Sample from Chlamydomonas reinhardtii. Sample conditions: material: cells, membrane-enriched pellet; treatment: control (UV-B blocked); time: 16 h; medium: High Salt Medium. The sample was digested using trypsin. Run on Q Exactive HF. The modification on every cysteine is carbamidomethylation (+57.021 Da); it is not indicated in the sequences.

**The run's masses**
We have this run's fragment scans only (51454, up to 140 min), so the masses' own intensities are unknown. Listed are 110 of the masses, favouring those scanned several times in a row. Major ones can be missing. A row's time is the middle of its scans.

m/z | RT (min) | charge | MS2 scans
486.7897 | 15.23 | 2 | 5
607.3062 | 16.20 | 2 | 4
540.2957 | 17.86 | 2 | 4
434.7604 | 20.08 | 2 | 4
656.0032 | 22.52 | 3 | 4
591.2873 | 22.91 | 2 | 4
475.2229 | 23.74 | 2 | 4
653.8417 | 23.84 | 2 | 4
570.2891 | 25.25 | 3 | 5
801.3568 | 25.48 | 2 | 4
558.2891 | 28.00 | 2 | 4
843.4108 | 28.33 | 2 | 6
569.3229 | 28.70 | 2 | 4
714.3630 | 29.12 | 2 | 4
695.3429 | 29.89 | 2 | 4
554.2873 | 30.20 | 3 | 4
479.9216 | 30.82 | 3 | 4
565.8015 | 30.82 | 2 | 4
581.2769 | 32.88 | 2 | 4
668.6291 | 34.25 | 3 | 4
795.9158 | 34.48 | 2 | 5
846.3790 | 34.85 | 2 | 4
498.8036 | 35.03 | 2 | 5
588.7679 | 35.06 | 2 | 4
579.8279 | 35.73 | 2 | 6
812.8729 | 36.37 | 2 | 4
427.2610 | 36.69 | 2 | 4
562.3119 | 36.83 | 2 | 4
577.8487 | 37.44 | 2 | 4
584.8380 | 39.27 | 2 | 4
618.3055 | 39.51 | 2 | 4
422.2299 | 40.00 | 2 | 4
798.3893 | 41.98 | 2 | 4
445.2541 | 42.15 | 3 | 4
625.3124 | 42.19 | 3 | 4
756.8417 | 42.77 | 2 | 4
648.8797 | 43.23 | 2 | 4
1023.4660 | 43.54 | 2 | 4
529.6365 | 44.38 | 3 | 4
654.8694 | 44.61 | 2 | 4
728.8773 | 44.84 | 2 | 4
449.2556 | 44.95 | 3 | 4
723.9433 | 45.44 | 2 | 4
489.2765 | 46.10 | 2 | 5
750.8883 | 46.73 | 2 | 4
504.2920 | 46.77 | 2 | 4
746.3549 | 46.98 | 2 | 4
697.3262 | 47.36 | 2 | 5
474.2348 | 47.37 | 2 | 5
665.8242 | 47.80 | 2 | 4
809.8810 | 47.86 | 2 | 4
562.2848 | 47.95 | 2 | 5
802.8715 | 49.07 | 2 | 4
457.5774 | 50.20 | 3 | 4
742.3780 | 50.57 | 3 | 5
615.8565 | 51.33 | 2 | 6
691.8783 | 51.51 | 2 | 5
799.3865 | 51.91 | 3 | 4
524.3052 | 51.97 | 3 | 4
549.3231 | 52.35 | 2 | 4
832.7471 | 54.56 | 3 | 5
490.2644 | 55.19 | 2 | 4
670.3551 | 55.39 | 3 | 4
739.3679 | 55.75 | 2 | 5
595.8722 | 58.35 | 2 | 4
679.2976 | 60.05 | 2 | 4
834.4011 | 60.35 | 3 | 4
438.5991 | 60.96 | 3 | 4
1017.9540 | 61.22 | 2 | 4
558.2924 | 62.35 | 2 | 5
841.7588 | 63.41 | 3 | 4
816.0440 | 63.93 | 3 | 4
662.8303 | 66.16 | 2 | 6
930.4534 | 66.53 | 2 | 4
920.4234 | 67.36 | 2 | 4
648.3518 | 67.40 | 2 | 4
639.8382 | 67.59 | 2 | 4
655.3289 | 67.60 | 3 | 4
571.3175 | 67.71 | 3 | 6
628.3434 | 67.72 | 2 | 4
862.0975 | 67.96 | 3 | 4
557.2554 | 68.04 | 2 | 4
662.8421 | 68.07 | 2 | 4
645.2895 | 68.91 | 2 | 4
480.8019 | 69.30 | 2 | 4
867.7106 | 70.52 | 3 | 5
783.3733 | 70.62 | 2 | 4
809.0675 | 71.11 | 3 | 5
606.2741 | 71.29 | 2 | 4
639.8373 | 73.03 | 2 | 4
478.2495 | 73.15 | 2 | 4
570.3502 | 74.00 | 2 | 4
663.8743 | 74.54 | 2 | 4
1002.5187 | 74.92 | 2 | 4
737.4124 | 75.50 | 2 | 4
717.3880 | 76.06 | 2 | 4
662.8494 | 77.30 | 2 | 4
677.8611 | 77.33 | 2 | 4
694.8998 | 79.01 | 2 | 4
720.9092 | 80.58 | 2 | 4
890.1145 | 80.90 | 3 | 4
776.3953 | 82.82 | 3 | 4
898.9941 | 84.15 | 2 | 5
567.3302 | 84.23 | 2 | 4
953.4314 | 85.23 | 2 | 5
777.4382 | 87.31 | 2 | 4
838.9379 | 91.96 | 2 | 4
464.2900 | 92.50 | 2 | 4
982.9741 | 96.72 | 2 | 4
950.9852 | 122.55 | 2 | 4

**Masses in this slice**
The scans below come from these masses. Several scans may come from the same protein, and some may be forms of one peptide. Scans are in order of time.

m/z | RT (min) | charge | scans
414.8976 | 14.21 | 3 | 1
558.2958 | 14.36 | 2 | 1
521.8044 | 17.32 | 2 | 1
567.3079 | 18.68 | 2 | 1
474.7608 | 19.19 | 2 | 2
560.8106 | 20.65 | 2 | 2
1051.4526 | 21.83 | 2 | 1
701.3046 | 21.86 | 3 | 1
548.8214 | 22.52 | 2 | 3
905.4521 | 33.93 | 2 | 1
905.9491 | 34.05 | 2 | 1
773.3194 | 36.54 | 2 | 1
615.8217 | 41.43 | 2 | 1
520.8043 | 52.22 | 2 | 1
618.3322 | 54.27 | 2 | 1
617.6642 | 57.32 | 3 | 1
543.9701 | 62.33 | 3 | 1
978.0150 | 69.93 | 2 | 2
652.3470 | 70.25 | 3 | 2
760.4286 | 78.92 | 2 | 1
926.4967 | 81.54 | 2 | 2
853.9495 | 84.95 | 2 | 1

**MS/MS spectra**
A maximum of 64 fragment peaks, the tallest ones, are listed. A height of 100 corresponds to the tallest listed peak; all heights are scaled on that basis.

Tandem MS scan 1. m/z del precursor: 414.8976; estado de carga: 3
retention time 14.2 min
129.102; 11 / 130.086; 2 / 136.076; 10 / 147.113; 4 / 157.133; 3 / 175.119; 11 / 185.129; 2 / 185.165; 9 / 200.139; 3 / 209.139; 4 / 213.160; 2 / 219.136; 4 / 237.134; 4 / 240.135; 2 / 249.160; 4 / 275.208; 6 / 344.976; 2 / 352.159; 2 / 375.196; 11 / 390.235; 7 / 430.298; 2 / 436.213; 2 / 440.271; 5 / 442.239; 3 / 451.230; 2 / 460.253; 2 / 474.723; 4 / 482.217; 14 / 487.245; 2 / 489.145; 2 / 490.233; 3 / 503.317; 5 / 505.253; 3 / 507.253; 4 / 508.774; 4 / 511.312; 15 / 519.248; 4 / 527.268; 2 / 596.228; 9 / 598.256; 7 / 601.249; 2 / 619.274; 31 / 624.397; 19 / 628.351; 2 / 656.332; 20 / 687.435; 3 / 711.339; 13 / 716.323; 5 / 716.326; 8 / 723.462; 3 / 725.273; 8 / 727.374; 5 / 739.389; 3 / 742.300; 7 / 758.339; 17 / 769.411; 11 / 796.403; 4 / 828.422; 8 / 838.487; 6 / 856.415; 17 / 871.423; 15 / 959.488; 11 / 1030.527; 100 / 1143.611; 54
Sequence: VLAALREDAER (0.99)
Source protein: Uncharacterized protein (CHLRE_07g314650v5, A8I670)
Peak labels:
1030.527,y_9
1143.611,y_10
619.274,y_5
758.339,y_6-NH3
871.423,y_7-NH3
175.119,y_1
959.488,y_8
375.196,y_3
185.165,a_2
507.253,y_9-NH3++
157.133,internal LA-CO
436.213,y_7-NH3++
185.129,internal LA
213.160,b_2
Probably co-isolated: HVDEDEKLALLDKK/4 at m/z 413.98, with y_1 147.113, b_2 237.134, y_2 275.208, b_3 352.159, y_3 390.235, y_4 503.317, b_5 596.228, y_6 687.435, b_6 725.273

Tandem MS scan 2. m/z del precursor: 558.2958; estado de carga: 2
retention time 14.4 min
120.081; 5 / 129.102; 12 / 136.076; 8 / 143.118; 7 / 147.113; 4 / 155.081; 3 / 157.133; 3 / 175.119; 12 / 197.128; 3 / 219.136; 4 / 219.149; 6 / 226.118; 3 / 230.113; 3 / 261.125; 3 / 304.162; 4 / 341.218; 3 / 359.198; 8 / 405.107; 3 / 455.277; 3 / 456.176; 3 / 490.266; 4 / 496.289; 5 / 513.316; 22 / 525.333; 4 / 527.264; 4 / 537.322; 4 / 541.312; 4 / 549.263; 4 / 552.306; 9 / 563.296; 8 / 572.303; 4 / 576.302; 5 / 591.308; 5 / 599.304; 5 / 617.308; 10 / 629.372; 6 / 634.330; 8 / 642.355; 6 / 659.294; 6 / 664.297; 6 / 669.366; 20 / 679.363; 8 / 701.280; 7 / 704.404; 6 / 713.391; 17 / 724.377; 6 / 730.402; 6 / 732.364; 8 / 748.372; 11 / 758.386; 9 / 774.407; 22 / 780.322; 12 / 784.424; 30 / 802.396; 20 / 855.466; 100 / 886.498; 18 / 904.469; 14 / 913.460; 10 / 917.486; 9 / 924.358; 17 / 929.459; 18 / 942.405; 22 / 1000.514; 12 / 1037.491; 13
Sequence: LM[+15.9949]AAAEPQLR (0.99)
Source protein: Uncharacterized protein (CHLRE_09g403145v5, A0A2K3DF73)
Peak labels:
855.466,y_8
784.424,y_7
513.316,y_4
713.391,y_6
175.119,y_1
642.355,y_5
496.289,y_4-NH3
197.128,b_2-CH4SO
261.125,b_2

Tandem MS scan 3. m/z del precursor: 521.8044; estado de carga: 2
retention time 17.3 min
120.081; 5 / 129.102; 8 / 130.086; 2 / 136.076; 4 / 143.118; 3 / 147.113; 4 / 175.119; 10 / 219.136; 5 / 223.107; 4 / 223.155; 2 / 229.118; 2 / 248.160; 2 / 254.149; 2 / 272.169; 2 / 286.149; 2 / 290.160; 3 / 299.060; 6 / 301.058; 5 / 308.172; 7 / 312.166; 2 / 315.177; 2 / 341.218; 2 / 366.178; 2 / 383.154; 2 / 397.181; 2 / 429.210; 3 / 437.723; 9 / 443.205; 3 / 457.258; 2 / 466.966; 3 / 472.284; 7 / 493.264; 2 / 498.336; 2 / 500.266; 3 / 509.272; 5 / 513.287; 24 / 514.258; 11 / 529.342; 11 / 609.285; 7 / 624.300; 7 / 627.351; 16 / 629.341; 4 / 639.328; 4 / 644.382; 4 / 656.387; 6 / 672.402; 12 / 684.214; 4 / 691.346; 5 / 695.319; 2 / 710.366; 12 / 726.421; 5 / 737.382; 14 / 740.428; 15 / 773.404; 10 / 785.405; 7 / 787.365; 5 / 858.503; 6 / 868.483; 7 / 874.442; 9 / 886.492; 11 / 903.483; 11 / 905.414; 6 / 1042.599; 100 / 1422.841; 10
Sequence: RIEDLIQR (0.99)
Source protein: Cullin family profile domain-containing protein (CHLRE_17g734400v5, A0A2K3CR94)
Peak labels:
1042.599,precursor
513.287,precursor-NH3++
627.351,b_5
740.428,b_6
514.258,b_4
886.492,y_7
529.342,y_4
175.119,y_1
773.404,y_6
868.483,b_7
644.382,y_5
286.149,y_2-NH3

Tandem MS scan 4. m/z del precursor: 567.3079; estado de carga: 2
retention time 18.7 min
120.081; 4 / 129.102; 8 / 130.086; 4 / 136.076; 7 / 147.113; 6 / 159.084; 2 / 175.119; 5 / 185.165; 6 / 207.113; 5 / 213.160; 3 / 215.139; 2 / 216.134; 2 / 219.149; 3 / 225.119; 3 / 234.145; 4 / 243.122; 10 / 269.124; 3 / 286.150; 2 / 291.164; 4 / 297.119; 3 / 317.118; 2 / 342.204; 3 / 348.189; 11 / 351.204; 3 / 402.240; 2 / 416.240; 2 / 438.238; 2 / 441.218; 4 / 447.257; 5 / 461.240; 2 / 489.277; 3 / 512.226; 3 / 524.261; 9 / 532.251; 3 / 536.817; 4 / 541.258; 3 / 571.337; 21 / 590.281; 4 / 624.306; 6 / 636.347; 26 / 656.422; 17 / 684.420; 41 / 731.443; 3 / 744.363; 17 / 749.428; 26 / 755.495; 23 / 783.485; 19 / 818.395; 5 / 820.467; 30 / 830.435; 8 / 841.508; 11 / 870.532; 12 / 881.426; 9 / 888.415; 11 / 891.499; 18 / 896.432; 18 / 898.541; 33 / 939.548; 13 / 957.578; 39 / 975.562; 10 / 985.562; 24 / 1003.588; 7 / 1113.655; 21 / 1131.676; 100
Sequence: GNAAALAYVQR (0.98)
Source protein: Chloroplast sulfate-binding protein (Sbp, Q6QJE0)
Peak labels:
820.467,y_7
636.347,y_5
749.428,y_6
891.499,y_8
136.076,Y immonium
175.119,y_1
297.119,b_4-NH3
402.240,y_3
286.150,y_2-NH3

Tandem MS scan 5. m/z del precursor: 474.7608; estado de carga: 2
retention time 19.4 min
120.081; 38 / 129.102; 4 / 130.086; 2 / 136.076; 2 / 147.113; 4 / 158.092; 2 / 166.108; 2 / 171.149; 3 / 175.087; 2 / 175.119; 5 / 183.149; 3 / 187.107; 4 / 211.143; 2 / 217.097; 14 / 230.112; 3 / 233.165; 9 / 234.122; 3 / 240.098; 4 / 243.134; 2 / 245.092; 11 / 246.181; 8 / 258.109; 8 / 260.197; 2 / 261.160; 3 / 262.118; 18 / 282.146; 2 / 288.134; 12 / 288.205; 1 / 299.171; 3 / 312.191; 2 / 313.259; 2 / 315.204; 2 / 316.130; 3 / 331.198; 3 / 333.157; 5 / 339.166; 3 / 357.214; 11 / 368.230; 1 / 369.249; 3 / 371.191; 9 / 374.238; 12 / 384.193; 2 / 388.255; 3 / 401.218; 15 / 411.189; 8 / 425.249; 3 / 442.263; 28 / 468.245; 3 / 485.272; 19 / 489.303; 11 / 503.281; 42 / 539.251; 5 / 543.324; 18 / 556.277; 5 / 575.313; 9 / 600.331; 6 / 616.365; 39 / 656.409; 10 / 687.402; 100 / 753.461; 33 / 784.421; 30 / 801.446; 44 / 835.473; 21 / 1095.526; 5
Sequence: FNALEQVK (0.99)
Source protein: Cytochrome b559 subunit alpha (psbE, P48268)
Peak labels:
687.402,y_6
801.446,y_7
503.281,y_4
616.365,y_5
120.081,F immonium
784.421,y_7-NH3
485.272,y_4-H2O
262.118,b_2
374.238,y_3
357.214,y_3-NH3
245.092,b_2-NH3
371.191,internal LEQ
258.109,internal EQ
246.181,y_2
333.157,b_3
240.098,internal EQ-H2O
129.102,y_1-H2O
147.113,y_1
316.130,b_3-NH3
299.171,internal NAL
230.112,internal EQ-CO
234.122,a_2
243.134,internal LE
130.086,y_1-NH3

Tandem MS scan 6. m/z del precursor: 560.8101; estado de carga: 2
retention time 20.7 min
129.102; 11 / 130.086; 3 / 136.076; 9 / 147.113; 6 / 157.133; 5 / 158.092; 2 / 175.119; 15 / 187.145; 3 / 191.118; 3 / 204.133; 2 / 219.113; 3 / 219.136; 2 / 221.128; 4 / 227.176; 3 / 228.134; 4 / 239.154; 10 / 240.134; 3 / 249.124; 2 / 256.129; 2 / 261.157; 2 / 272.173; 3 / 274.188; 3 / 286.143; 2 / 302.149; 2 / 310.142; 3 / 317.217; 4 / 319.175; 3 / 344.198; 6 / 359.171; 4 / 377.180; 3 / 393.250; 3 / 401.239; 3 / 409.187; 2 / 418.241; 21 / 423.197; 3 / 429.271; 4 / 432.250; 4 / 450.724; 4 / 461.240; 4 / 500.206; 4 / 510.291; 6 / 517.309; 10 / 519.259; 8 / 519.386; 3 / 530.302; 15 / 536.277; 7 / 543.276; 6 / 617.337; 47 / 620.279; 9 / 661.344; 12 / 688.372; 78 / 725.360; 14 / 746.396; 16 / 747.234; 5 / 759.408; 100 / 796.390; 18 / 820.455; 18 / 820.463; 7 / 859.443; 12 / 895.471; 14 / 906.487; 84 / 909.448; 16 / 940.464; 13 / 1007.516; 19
Sequence: LTFAASGVQAR (0.99)
Source protein: Chloroplast sulfate-binding protein (Sbp, Q6QJE0)
Peak labels:
759.408,y_8
906.487,y_9
688.372,y_7
617.337,y_6
1007.516,y_10
530.302,y_5
175.119,y_1
344.198,b_3-H2O
228.134,internal VQ
221.128,internal TF-CO
377.180,internal FAAS
187.145,a_2
219.113,internal FA
191.118,internal FA-CO
249.124,internal TF
158.092,y_1-NH3

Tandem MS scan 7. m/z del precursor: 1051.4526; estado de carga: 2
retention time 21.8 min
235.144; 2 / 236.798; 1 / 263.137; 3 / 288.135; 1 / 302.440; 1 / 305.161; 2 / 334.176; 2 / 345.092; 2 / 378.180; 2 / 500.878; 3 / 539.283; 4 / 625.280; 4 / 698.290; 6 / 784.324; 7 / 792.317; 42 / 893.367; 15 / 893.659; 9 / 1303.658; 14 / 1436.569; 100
Sequence: VYAFGGAPTCGQTPSDDCAK (0.90)
Source protein: Kelch repeat protein (CHLRE_03g192350v5, A8IWE8)
Peak labels:
1436.569,y_13
792.317,y_7
893.367,y_8
263.137,b_2
334.176,b_3
378.180,y_3
235.144,a_2

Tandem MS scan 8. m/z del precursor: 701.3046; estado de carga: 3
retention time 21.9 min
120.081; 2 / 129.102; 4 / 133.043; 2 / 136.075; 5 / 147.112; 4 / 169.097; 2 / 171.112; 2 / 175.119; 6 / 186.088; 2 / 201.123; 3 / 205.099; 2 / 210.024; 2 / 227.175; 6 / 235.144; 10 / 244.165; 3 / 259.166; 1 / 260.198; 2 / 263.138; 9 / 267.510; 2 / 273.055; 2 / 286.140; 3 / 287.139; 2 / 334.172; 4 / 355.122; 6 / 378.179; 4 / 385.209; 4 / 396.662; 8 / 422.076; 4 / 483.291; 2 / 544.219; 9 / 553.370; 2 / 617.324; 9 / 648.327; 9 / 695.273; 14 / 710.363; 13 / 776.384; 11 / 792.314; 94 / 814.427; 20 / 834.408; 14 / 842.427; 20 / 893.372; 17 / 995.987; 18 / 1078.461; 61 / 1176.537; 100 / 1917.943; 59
Same neutral mass as scan 7, at another charge and at about the same time. Recurring here: that scan's b_2, b_3, y_3, y_7 and y_8.
Sequence: VYAFGGAPTCGQTPSDDCAK (0.90)
Source protein: Kelch repeat protein (CHLRE_03g192350v5, A8IWE8)
Peak labels:
792.314,y_7
1078.461,y_10
893.372,y_8
695.273,y_6
235.144,a_2
263.138,b_2
544.219,internal PTCGQ
396.662,y_7++
136.075,Y immonium
129.102,y_1-H2O
378.179,y_3
147.112,y_1
334.172,b_3
286.140,internal TPS
201.123,y_2-NH3
205.099,internal FG
120.081,F immonium
133.043,C(cam) immonium
169.097,internal AP
186.088,internal GQ

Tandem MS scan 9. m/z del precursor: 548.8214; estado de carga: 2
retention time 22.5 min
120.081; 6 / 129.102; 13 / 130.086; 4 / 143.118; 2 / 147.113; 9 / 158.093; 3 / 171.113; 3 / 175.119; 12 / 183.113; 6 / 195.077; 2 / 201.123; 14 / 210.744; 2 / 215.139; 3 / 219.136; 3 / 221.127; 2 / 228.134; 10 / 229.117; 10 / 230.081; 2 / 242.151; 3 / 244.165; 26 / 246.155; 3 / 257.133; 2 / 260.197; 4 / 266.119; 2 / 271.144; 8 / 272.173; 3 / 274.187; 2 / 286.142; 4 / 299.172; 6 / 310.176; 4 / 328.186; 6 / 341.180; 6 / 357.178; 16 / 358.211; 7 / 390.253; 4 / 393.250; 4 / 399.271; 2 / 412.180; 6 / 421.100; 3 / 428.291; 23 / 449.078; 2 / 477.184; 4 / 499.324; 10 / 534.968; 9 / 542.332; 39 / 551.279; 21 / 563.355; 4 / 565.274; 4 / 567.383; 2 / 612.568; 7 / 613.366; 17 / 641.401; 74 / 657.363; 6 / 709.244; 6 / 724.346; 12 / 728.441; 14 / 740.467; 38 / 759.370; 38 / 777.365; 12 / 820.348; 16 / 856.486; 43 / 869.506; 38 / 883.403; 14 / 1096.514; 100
Sequence: AGVEVVLANPK (0.99)
Source protein: Chloroplast sulfate-binding protein (Sbp, Q6QJE0)
Peak labels:
641.401,y_6
542.332,y_5
869.506,y_8
740.467,y_7
244.165,y_2
357.178,b_4
129.102,y_1-H2O
228.134,b_3
147.113,y_1
358.211,y_3
299.172,internal LAN
328.186,internal VEV
341.180,y_3-NH3
130.086,y_1-NH3
286.142,internal GVE
310.176,internal VEV-H2O

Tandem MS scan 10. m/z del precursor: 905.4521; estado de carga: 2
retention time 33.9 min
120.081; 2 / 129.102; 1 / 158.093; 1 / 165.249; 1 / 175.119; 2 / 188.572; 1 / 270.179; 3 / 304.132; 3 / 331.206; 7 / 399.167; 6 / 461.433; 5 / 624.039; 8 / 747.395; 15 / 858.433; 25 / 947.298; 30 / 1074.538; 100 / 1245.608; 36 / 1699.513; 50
Sequence: IGVM[+15.9949]FGNPETTSGGNALK isolated at M+1 (0.60)
Source protein: Uncharacterized protein (CHLRE_07g314650v5, A8I670), if the peptide is right
Peak labels:
1074.538,y_11
1245.608,y_13
747.395,y_8
304.132,internal GVM[+15.9949]
270.179,b_3
120.081,F immonium
129.102,y_1-H2O

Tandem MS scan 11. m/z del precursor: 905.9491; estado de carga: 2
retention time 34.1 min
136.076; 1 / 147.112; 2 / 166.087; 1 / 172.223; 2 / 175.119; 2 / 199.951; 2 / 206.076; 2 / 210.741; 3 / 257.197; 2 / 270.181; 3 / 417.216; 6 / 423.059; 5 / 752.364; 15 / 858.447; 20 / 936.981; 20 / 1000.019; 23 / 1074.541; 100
Sequence: IGVM[+15.9949]FGNPETTSGGNALK isolated at M+2 (0.60)
Source protein: Uncharacterized protein (CHLRE_07g314650v5, A8I670), if the peptide is right
Peak labels:
1074.541,y_11
417.216,b_4
270.181,b_3
147.112,y_1

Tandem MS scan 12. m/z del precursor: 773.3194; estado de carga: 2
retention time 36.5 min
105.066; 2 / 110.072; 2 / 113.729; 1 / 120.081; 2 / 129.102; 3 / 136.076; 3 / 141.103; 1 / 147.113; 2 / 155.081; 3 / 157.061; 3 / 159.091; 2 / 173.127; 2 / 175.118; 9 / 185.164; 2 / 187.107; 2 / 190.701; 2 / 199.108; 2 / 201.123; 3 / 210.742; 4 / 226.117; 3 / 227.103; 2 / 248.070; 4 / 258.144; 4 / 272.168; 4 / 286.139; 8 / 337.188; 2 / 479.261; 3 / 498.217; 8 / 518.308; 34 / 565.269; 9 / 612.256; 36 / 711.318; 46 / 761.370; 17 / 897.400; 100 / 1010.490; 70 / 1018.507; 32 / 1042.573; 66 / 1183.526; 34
Sequence: SCDGDLWVNCYR isolated at M+1 (0.99)
Source protein: Kelch repeat protein (CHLRE_03g192350v5, A8IWE8)
Peak labels:
897.400,y_6
1010.490,y_7
711.318,y_5
612.256,y_4
175.118,y_1
498.217,y_3
286.139,internal GDL
248.070,b_2
136.076,Y immonium
159.091,W immonium

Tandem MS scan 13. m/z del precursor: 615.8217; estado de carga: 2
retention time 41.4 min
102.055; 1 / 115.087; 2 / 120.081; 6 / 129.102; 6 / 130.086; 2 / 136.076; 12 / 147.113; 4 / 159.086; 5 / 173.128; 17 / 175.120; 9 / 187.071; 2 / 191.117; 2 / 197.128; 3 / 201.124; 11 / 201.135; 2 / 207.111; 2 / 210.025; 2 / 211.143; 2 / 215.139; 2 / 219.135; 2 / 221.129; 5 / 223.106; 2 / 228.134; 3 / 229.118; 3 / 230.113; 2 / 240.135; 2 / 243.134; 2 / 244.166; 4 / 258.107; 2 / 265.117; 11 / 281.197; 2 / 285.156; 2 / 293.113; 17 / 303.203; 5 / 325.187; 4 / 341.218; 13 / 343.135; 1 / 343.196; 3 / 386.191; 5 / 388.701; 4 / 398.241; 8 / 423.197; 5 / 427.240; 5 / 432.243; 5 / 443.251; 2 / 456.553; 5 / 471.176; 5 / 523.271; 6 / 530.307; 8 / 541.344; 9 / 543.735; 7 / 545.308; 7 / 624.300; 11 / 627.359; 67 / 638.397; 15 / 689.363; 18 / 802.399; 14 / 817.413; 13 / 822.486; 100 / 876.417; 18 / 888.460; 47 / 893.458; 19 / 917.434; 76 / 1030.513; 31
Sequence: SLLDQEFGPPK (0.99)
Source protein: PPM-type phosphatase domain-containing protein (CHLRE_04g212300v5, A0A2K3DTX8)
Peak labels:
917.434,y_8
1030.513,y_9
173.128,a_2
802.399,y_7
341.218,y_3
201.124,b_2
398.241,y_4
545.308,y_5
129.102,y_1-H2O
120.081,F immonium
244.166,y_2
147.113,y_1
130.086,y_1-NH3
102.055,E immonium

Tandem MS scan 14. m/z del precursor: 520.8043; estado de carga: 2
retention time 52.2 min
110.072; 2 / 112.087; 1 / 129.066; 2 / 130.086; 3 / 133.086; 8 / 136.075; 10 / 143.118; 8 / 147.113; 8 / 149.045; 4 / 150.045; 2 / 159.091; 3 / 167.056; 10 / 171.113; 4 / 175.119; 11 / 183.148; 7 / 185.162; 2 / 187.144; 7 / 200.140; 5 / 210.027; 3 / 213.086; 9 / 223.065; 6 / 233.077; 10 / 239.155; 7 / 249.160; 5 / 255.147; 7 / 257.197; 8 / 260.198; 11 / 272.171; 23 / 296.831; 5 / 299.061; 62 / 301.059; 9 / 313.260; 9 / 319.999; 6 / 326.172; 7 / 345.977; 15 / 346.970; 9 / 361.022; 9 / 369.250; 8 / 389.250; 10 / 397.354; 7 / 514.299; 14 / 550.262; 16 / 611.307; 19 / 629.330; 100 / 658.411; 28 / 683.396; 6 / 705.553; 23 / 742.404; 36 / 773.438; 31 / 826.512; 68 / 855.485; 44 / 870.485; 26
Sequence: AVPDLIGDLK (0.98)
Source protein: VWFA domain-containing protein (CHLRE_09g401900v5, A0A2K3DCR6)
Peak labels:
773.438,y_7
658.411,y_6
870.485,y_8
260.198,y_2
143.118,a_2
147.113,y_1
171.113,b_2
130.086,y_1-NH3

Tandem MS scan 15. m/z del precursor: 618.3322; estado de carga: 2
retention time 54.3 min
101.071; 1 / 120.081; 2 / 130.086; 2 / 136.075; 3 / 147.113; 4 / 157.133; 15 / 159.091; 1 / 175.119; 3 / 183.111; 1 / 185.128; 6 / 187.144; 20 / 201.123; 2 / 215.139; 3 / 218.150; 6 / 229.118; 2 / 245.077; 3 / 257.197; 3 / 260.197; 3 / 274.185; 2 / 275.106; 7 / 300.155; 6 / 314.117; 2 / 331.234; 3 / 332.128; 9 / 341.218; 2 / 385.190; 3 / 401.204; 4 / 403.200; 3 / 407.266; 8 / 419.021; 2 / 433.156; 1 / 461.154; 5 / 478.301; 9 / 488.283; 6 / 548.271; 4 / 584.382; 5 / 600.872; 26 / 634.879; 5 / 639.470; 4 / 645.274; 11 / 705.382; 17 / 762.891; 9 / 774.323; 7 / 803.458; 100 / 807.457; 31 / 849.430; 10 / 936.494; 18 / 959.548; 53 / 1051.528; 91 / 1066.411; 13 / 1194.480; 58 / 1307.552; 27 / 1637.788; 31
Sequence: ALDETDIAFLK (0.99)
Source protein: AAA+ ATPase domain-containing protein (CHLRE_14g625400v5, A8IV67)
Peak labels:
1051.528,y_9
807.457,y_7
936.494,y_8
157.133,a_2
645.274,b_6
478.301,y_4
407.266,y_3
185.128,b_2
300.155,b_3
461.154,internal DETD
401.204,internal TDIA
147.113,y_1
260.197,y_2
120.081,F immonium
130.086,y_1-NH3

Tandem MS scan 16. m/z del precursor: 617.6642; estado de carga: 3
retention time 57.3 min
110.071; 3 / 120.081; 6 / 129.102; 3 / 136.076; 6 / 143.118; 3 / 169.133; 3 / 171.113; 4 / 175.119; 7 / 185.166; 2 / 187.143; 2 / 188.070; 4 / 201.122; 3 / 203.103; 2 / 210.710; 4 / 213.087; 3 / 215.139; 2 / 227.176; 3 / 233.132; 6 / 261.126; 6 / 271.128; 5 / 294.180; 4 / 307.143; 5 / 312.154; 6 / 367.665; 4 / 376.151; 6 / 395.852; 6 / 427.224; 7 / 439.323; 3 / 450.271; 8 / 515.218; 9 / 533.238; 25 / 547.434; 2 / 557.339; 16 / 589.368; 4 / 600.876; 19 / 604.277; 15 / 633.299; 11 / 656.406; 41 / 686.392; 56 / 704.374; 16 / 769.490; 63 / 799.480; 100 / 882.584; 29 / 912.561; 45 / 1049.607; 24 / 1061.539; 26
Sequence: M[+15.9949]LDPELSHIIGIQAAAR (0.90)
Source protein: Dihydroorotate dehydrogenase (quinone), mitochondrial (CHLRE_03g199423v5, A0A2K3DZJ5)
Peak labels:
799.480,y_8
686.392,y_7
912.561,y_9
1049.607,y_10
175.119,y_1
233.132,a_2
261.126,b_2
376.151,b_3
312.154,b_3-CH4SO
171.113,internal IG
227.176,internal II
143.118,internal IG-CO
201.122,internal LS
213.087,internal DP
110.071,H immonium

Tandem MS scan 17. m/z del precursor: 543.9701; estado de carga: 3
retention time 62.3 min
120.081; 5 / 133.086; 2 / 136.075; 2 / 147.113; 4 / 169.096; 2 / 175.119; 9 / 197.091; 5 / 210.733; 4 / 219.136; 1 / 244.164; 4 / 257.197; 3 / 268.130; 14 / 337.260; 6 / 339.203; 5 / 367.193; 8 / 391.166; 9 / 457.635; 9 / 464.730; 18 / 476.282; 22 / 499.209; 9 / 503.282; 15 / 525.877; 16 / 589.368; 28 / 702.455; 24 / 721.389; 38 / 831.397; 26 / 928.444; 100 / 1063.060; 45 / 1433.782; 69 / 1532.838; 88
Sequence: PVERPFSDILTSIR (0.90)
Source protein: Cytochrome b559 subunit alpha (psbE, P48268)
Peak labels:
928.444,b_8
1532.838,y_13
1433.782,y_12
589.368,y_5
702.455,y_6
476.282,y_4
464.730,b_8++
175.119,y_1
120.081,F immonium

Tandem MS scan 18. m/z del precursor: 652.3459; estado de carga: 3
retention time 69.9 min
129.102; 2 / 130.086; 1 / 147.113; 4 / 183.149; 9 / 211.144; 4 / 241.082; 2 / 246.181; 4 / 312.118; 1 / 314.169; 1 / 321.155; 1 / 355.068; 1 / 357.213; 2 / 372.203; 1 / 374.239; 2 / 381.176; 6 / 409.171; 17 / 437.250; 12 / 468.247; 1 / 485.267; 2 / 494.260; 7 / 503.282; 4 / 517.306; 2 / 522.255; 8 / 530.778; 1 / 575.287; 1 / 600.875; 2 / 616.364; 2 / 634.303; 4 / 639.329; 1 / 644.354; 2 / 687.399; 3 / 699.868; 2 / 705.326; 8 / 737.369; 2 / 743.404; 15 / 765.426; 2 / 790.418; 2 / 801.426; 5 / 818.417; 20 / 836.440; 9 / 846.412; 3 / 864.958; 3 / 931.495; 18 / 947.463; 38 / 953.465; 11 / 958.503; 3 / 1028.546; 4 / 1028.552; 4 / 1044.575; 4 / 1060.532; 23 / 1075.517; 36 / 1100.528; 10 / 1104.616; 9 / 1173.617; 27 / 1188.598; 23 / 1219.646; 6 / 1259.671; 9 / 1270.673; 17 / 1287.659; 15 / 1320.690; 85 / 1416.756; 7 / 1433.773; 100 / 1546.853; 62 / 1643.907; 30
Relative to scan 5, this peptide measures about 1006.51 Da heavier. Recurring here: scan 5's y_1, y_2, y_3, y_4, y_5 and y_6.
Sequence: [-17.0265]-QEAPLITDRFNALEQVK (0.99)
Source protein: Cytochrome b559 subunit alpha (psbE, P48268)
Peak labels:
1433.773,y_12
1320.690,y_11
1546.853,y_13
1643.907,y_14
931.495,y_8-NH3
409.171,b_4
1104.616,y_9
183.149,internal PL-CO
522.255,b_5
494.260,a_5
1416.756,y_12-NH3
381.176,a_4
1219.646,y_10
211.144,internal PL
503.282,y_4
246.181,y_2
147.113,y_1
687.399,y_6
765.426,y_13-NH3++
616.364,y_5
374.239,y_3
485.267,y_4-H2O
129.102,y_1-H2O
241.082,b_2
357.213,y_3-NH3
312.118,b_3
130.086,y_1-NH3
314.169,internal ALE
Probably co-isolated: DLDAGRLPDFLPETAAVR/3 at m/z 652.68, with y_5 517.306, y_7 743.404, b_9 953.465, b_10 1100.528

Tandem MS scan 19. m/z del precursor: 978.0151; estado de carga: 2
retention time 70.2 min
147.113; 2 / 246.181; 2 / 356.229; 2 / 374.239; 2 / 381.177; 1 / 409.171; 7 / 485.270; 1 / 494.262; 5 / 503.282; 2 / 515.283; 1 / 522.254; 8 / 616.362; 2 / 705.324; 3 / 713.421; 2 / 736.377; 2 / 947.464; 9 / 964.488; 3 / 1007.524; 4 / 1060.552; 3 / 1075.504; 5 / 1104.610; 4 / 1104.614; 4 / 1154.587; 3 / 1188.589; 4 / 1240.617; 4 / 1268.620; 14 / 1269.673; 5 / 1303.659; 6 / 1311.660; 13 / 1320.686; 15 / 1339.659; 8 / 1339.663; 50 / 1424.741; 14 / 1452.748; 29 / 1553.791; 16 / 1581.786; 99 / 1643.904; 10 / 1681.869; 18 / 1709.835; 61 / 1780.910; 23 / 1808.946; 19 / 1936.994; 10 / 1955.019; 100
Same neutral mass as scan 18, in a different charge state and at about the same time. Recurring here: scan 18's y_1, y_2, y_3, y_4, y_5, y_9, y_11 and y_14.
Sequence: [-17.0265]-QEAPLITDRFNALEQVK (0.99)
Source protein: Cytochrome b559 subunit alpha (psbE, P48268)
Peak labels:
1955.019,precursor
1581.786,b_14
1709.835,b_15
1339.663,b_12
1452.748,b_13
1553.791,a_14
1320.686,y_11
1268.620,b_11
1311.660,a_12
1643.904,y_14
522.254,b_5
409.171,b_4
1303.659,y_11-NH3
494.262,a_5
1007.524,b_9
1104.614,y_9
1154.587,b_10
246.181,y_2
503.282,y_4
616.362,y_5
356.229,y_3-H2O
374.239,y_3
147.113,y_1
736.377,b_7
485.270,y_4-H2O
381.177,a_4

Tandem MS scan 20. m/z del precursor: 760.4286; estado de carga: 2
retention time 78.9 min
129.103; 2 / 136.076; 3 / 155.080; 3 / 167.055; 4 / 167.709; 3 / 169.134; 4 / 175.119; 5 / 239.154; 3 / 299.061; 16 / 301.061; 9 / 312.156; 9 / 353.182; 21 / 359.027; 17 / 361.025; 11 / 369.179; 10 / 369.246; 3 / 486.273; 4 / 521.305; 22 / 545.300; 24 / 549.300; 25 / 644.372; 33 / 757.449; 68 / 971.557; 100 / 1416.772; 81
Sequence: [-17.0265]-QLAGPVDVLVATPTR (0.90)
Source protein: DEAD box RNA helicase (CHLRE_01g033832v5, A0A2K3E6X5)
Peak labels:
971.557,y_9
757.449,y_7
644.372,y_6
549.300,b_6
545.300,y_5
521.305,a_6
353.182,b_4
312.156,internal PVD
175.119,y_1
486.273,y_9++
155.080,internal GP

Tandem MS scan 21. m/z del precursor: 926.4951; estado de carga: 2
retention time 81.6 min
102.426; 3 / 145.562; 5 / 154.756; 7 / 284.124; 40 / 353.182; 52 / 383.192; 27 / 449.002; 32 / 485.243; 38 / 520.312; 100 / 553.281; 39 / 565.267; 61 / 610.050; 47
Sequence: [-17.0265]-QLQPDAVALDVQAPYIK (0.60)
Source protein: Uncharacterized protein (CHLRE_09g403145v5, A0A2K3DF73), if the peptide is right
Peak labels:
520.312,y_4
565.267,b_5
353.182,b_3
284.124,internal PDA
383.192,internal PDAV

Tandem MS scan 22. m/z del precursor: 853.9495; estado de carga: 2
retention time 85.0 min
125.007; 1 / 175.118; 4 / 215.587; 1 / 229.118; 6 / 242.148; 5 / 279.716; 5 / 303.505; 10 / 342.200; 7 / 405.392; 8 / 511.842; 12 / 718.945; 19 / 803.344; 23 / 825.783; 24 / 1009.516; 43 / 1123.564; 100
Sequence: DLLQLNPLYGEQFR isolated at M+1 (0.90)
Source protein: Lon protease homolog (CHLRE_06g281350v5, A0A2K3DPT0)
Peak labels:
1123.564,y_9
1009.516,y_8
342.200,b_3
229.118,b_2
242.148,internal LQ
175.118,y_1

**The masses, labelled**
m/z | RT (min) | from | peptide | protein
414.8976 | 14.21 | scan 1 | VLAALREDAER | Uncharacterized protein (A8I670)
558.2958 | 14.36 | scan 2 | LM[+15.9949]AAAEPQLR | Uncharacterized protein (A0A2K3DF73)
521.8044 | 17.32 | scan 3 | RIEDLIQR | Cullin family profile domain-containing protein (A0A2K3CR94)
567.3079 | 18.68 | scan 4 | GNAAALAYVQR | Sbp
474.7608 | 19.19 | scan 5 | FNALEQVK | psbE
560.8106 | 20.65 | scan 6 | LTFAASGVQAR | Sbp
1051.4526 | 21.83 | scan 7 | VYAFGGAPTCGQTPSDDCAK | Kelch repeat protein (A8IWE8)
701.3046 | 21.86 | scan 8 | VYAFGGAPTCGQTPSDDCAK | Kelch repeat protein (A8IWE8)
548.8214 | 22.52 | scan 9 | AGVEVVLANPK | Sbp
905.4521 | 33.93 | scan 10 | IGVM[+15.9949]FGNPETTSGGNALK isolated at M+1 (uncertain) | Uncharacterized protein (A8I670), if the peptide is right
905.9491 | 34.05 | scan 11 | IGVM[+15.9949]FGNPETTSGGNALK isolated at M+2 (uncertain) | Uncharacterized protein (A8I670), if the peptide is right
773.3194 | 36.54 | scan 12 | SCDGDLWVNCYR isolated at M+1 | Kelch repeat protein (A8IWE8)
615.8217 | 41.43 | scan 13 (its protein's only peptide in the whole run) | SLLDQEFGPPK | PPM-type phosphatase domain-containing protein (A0A2K3DTX8) (rests on one peptide)
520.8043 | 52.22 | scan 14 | AVPDLIGDLK | VWFA domain-containing protein (A0A2K3DCR6)
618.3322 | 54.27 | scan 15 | ALDETDIAFLK | AAA+ ATPase domain-containing protein (A8IV67)
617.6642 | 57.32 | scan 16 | M[+15.9949]LDPELSHIIGIQAAAR | Dihydroorotate dehydrogenase (quinone), mitochondrial (A0A2K3DZJ5)
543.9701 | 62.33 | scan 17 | PVERPFSDILTSIR | psbE
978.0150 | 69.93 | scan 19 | [-17.0265]-QEAPLITDRFNALEQVK | psbE
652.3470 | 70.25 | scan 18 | [-17.0265]-QEAPLITDRFNALEQVK | psbE
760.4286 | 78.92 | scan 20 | [-17.0265]-QLAGPVDVLVATPTR | DEAD box RNA helicase (A0A2K3E6X5)
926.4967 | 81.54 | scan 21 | [-17.0265]-QLQPDAVALDVQAPYIK (uncertain) | Uncharacterized protein (A0A2K3DF73), if the peptide is right
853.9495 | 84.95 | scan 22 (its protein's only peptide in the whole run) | DLLQLNPLYGEQFR isolated at M+1 | Lon protease homolog (A0A2K3DPT0) (rests on one peptide)

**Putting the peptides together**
- Scans 4, 6 and 9: 3 peptides of Chloroplast sulfate-binding protein (Sbp, Q6QJE0). These scans cover residues 178-188, 256-266 and 286-296 of its 467 residues.
- Scans 5, 17, 18 and 19: 3 peptides of Cytochrome b559 subunit alpha (psbE, P48268). These scans cover residues 5-18 and 61-77 of its 82 residues.
- Scans 7, 8 and 12: 2 peptides of Kelch repeat protein (CHLRE_03g192350v5, A8IWE8). These scans cover residues 295-306 and 396-415 of its 455 residues.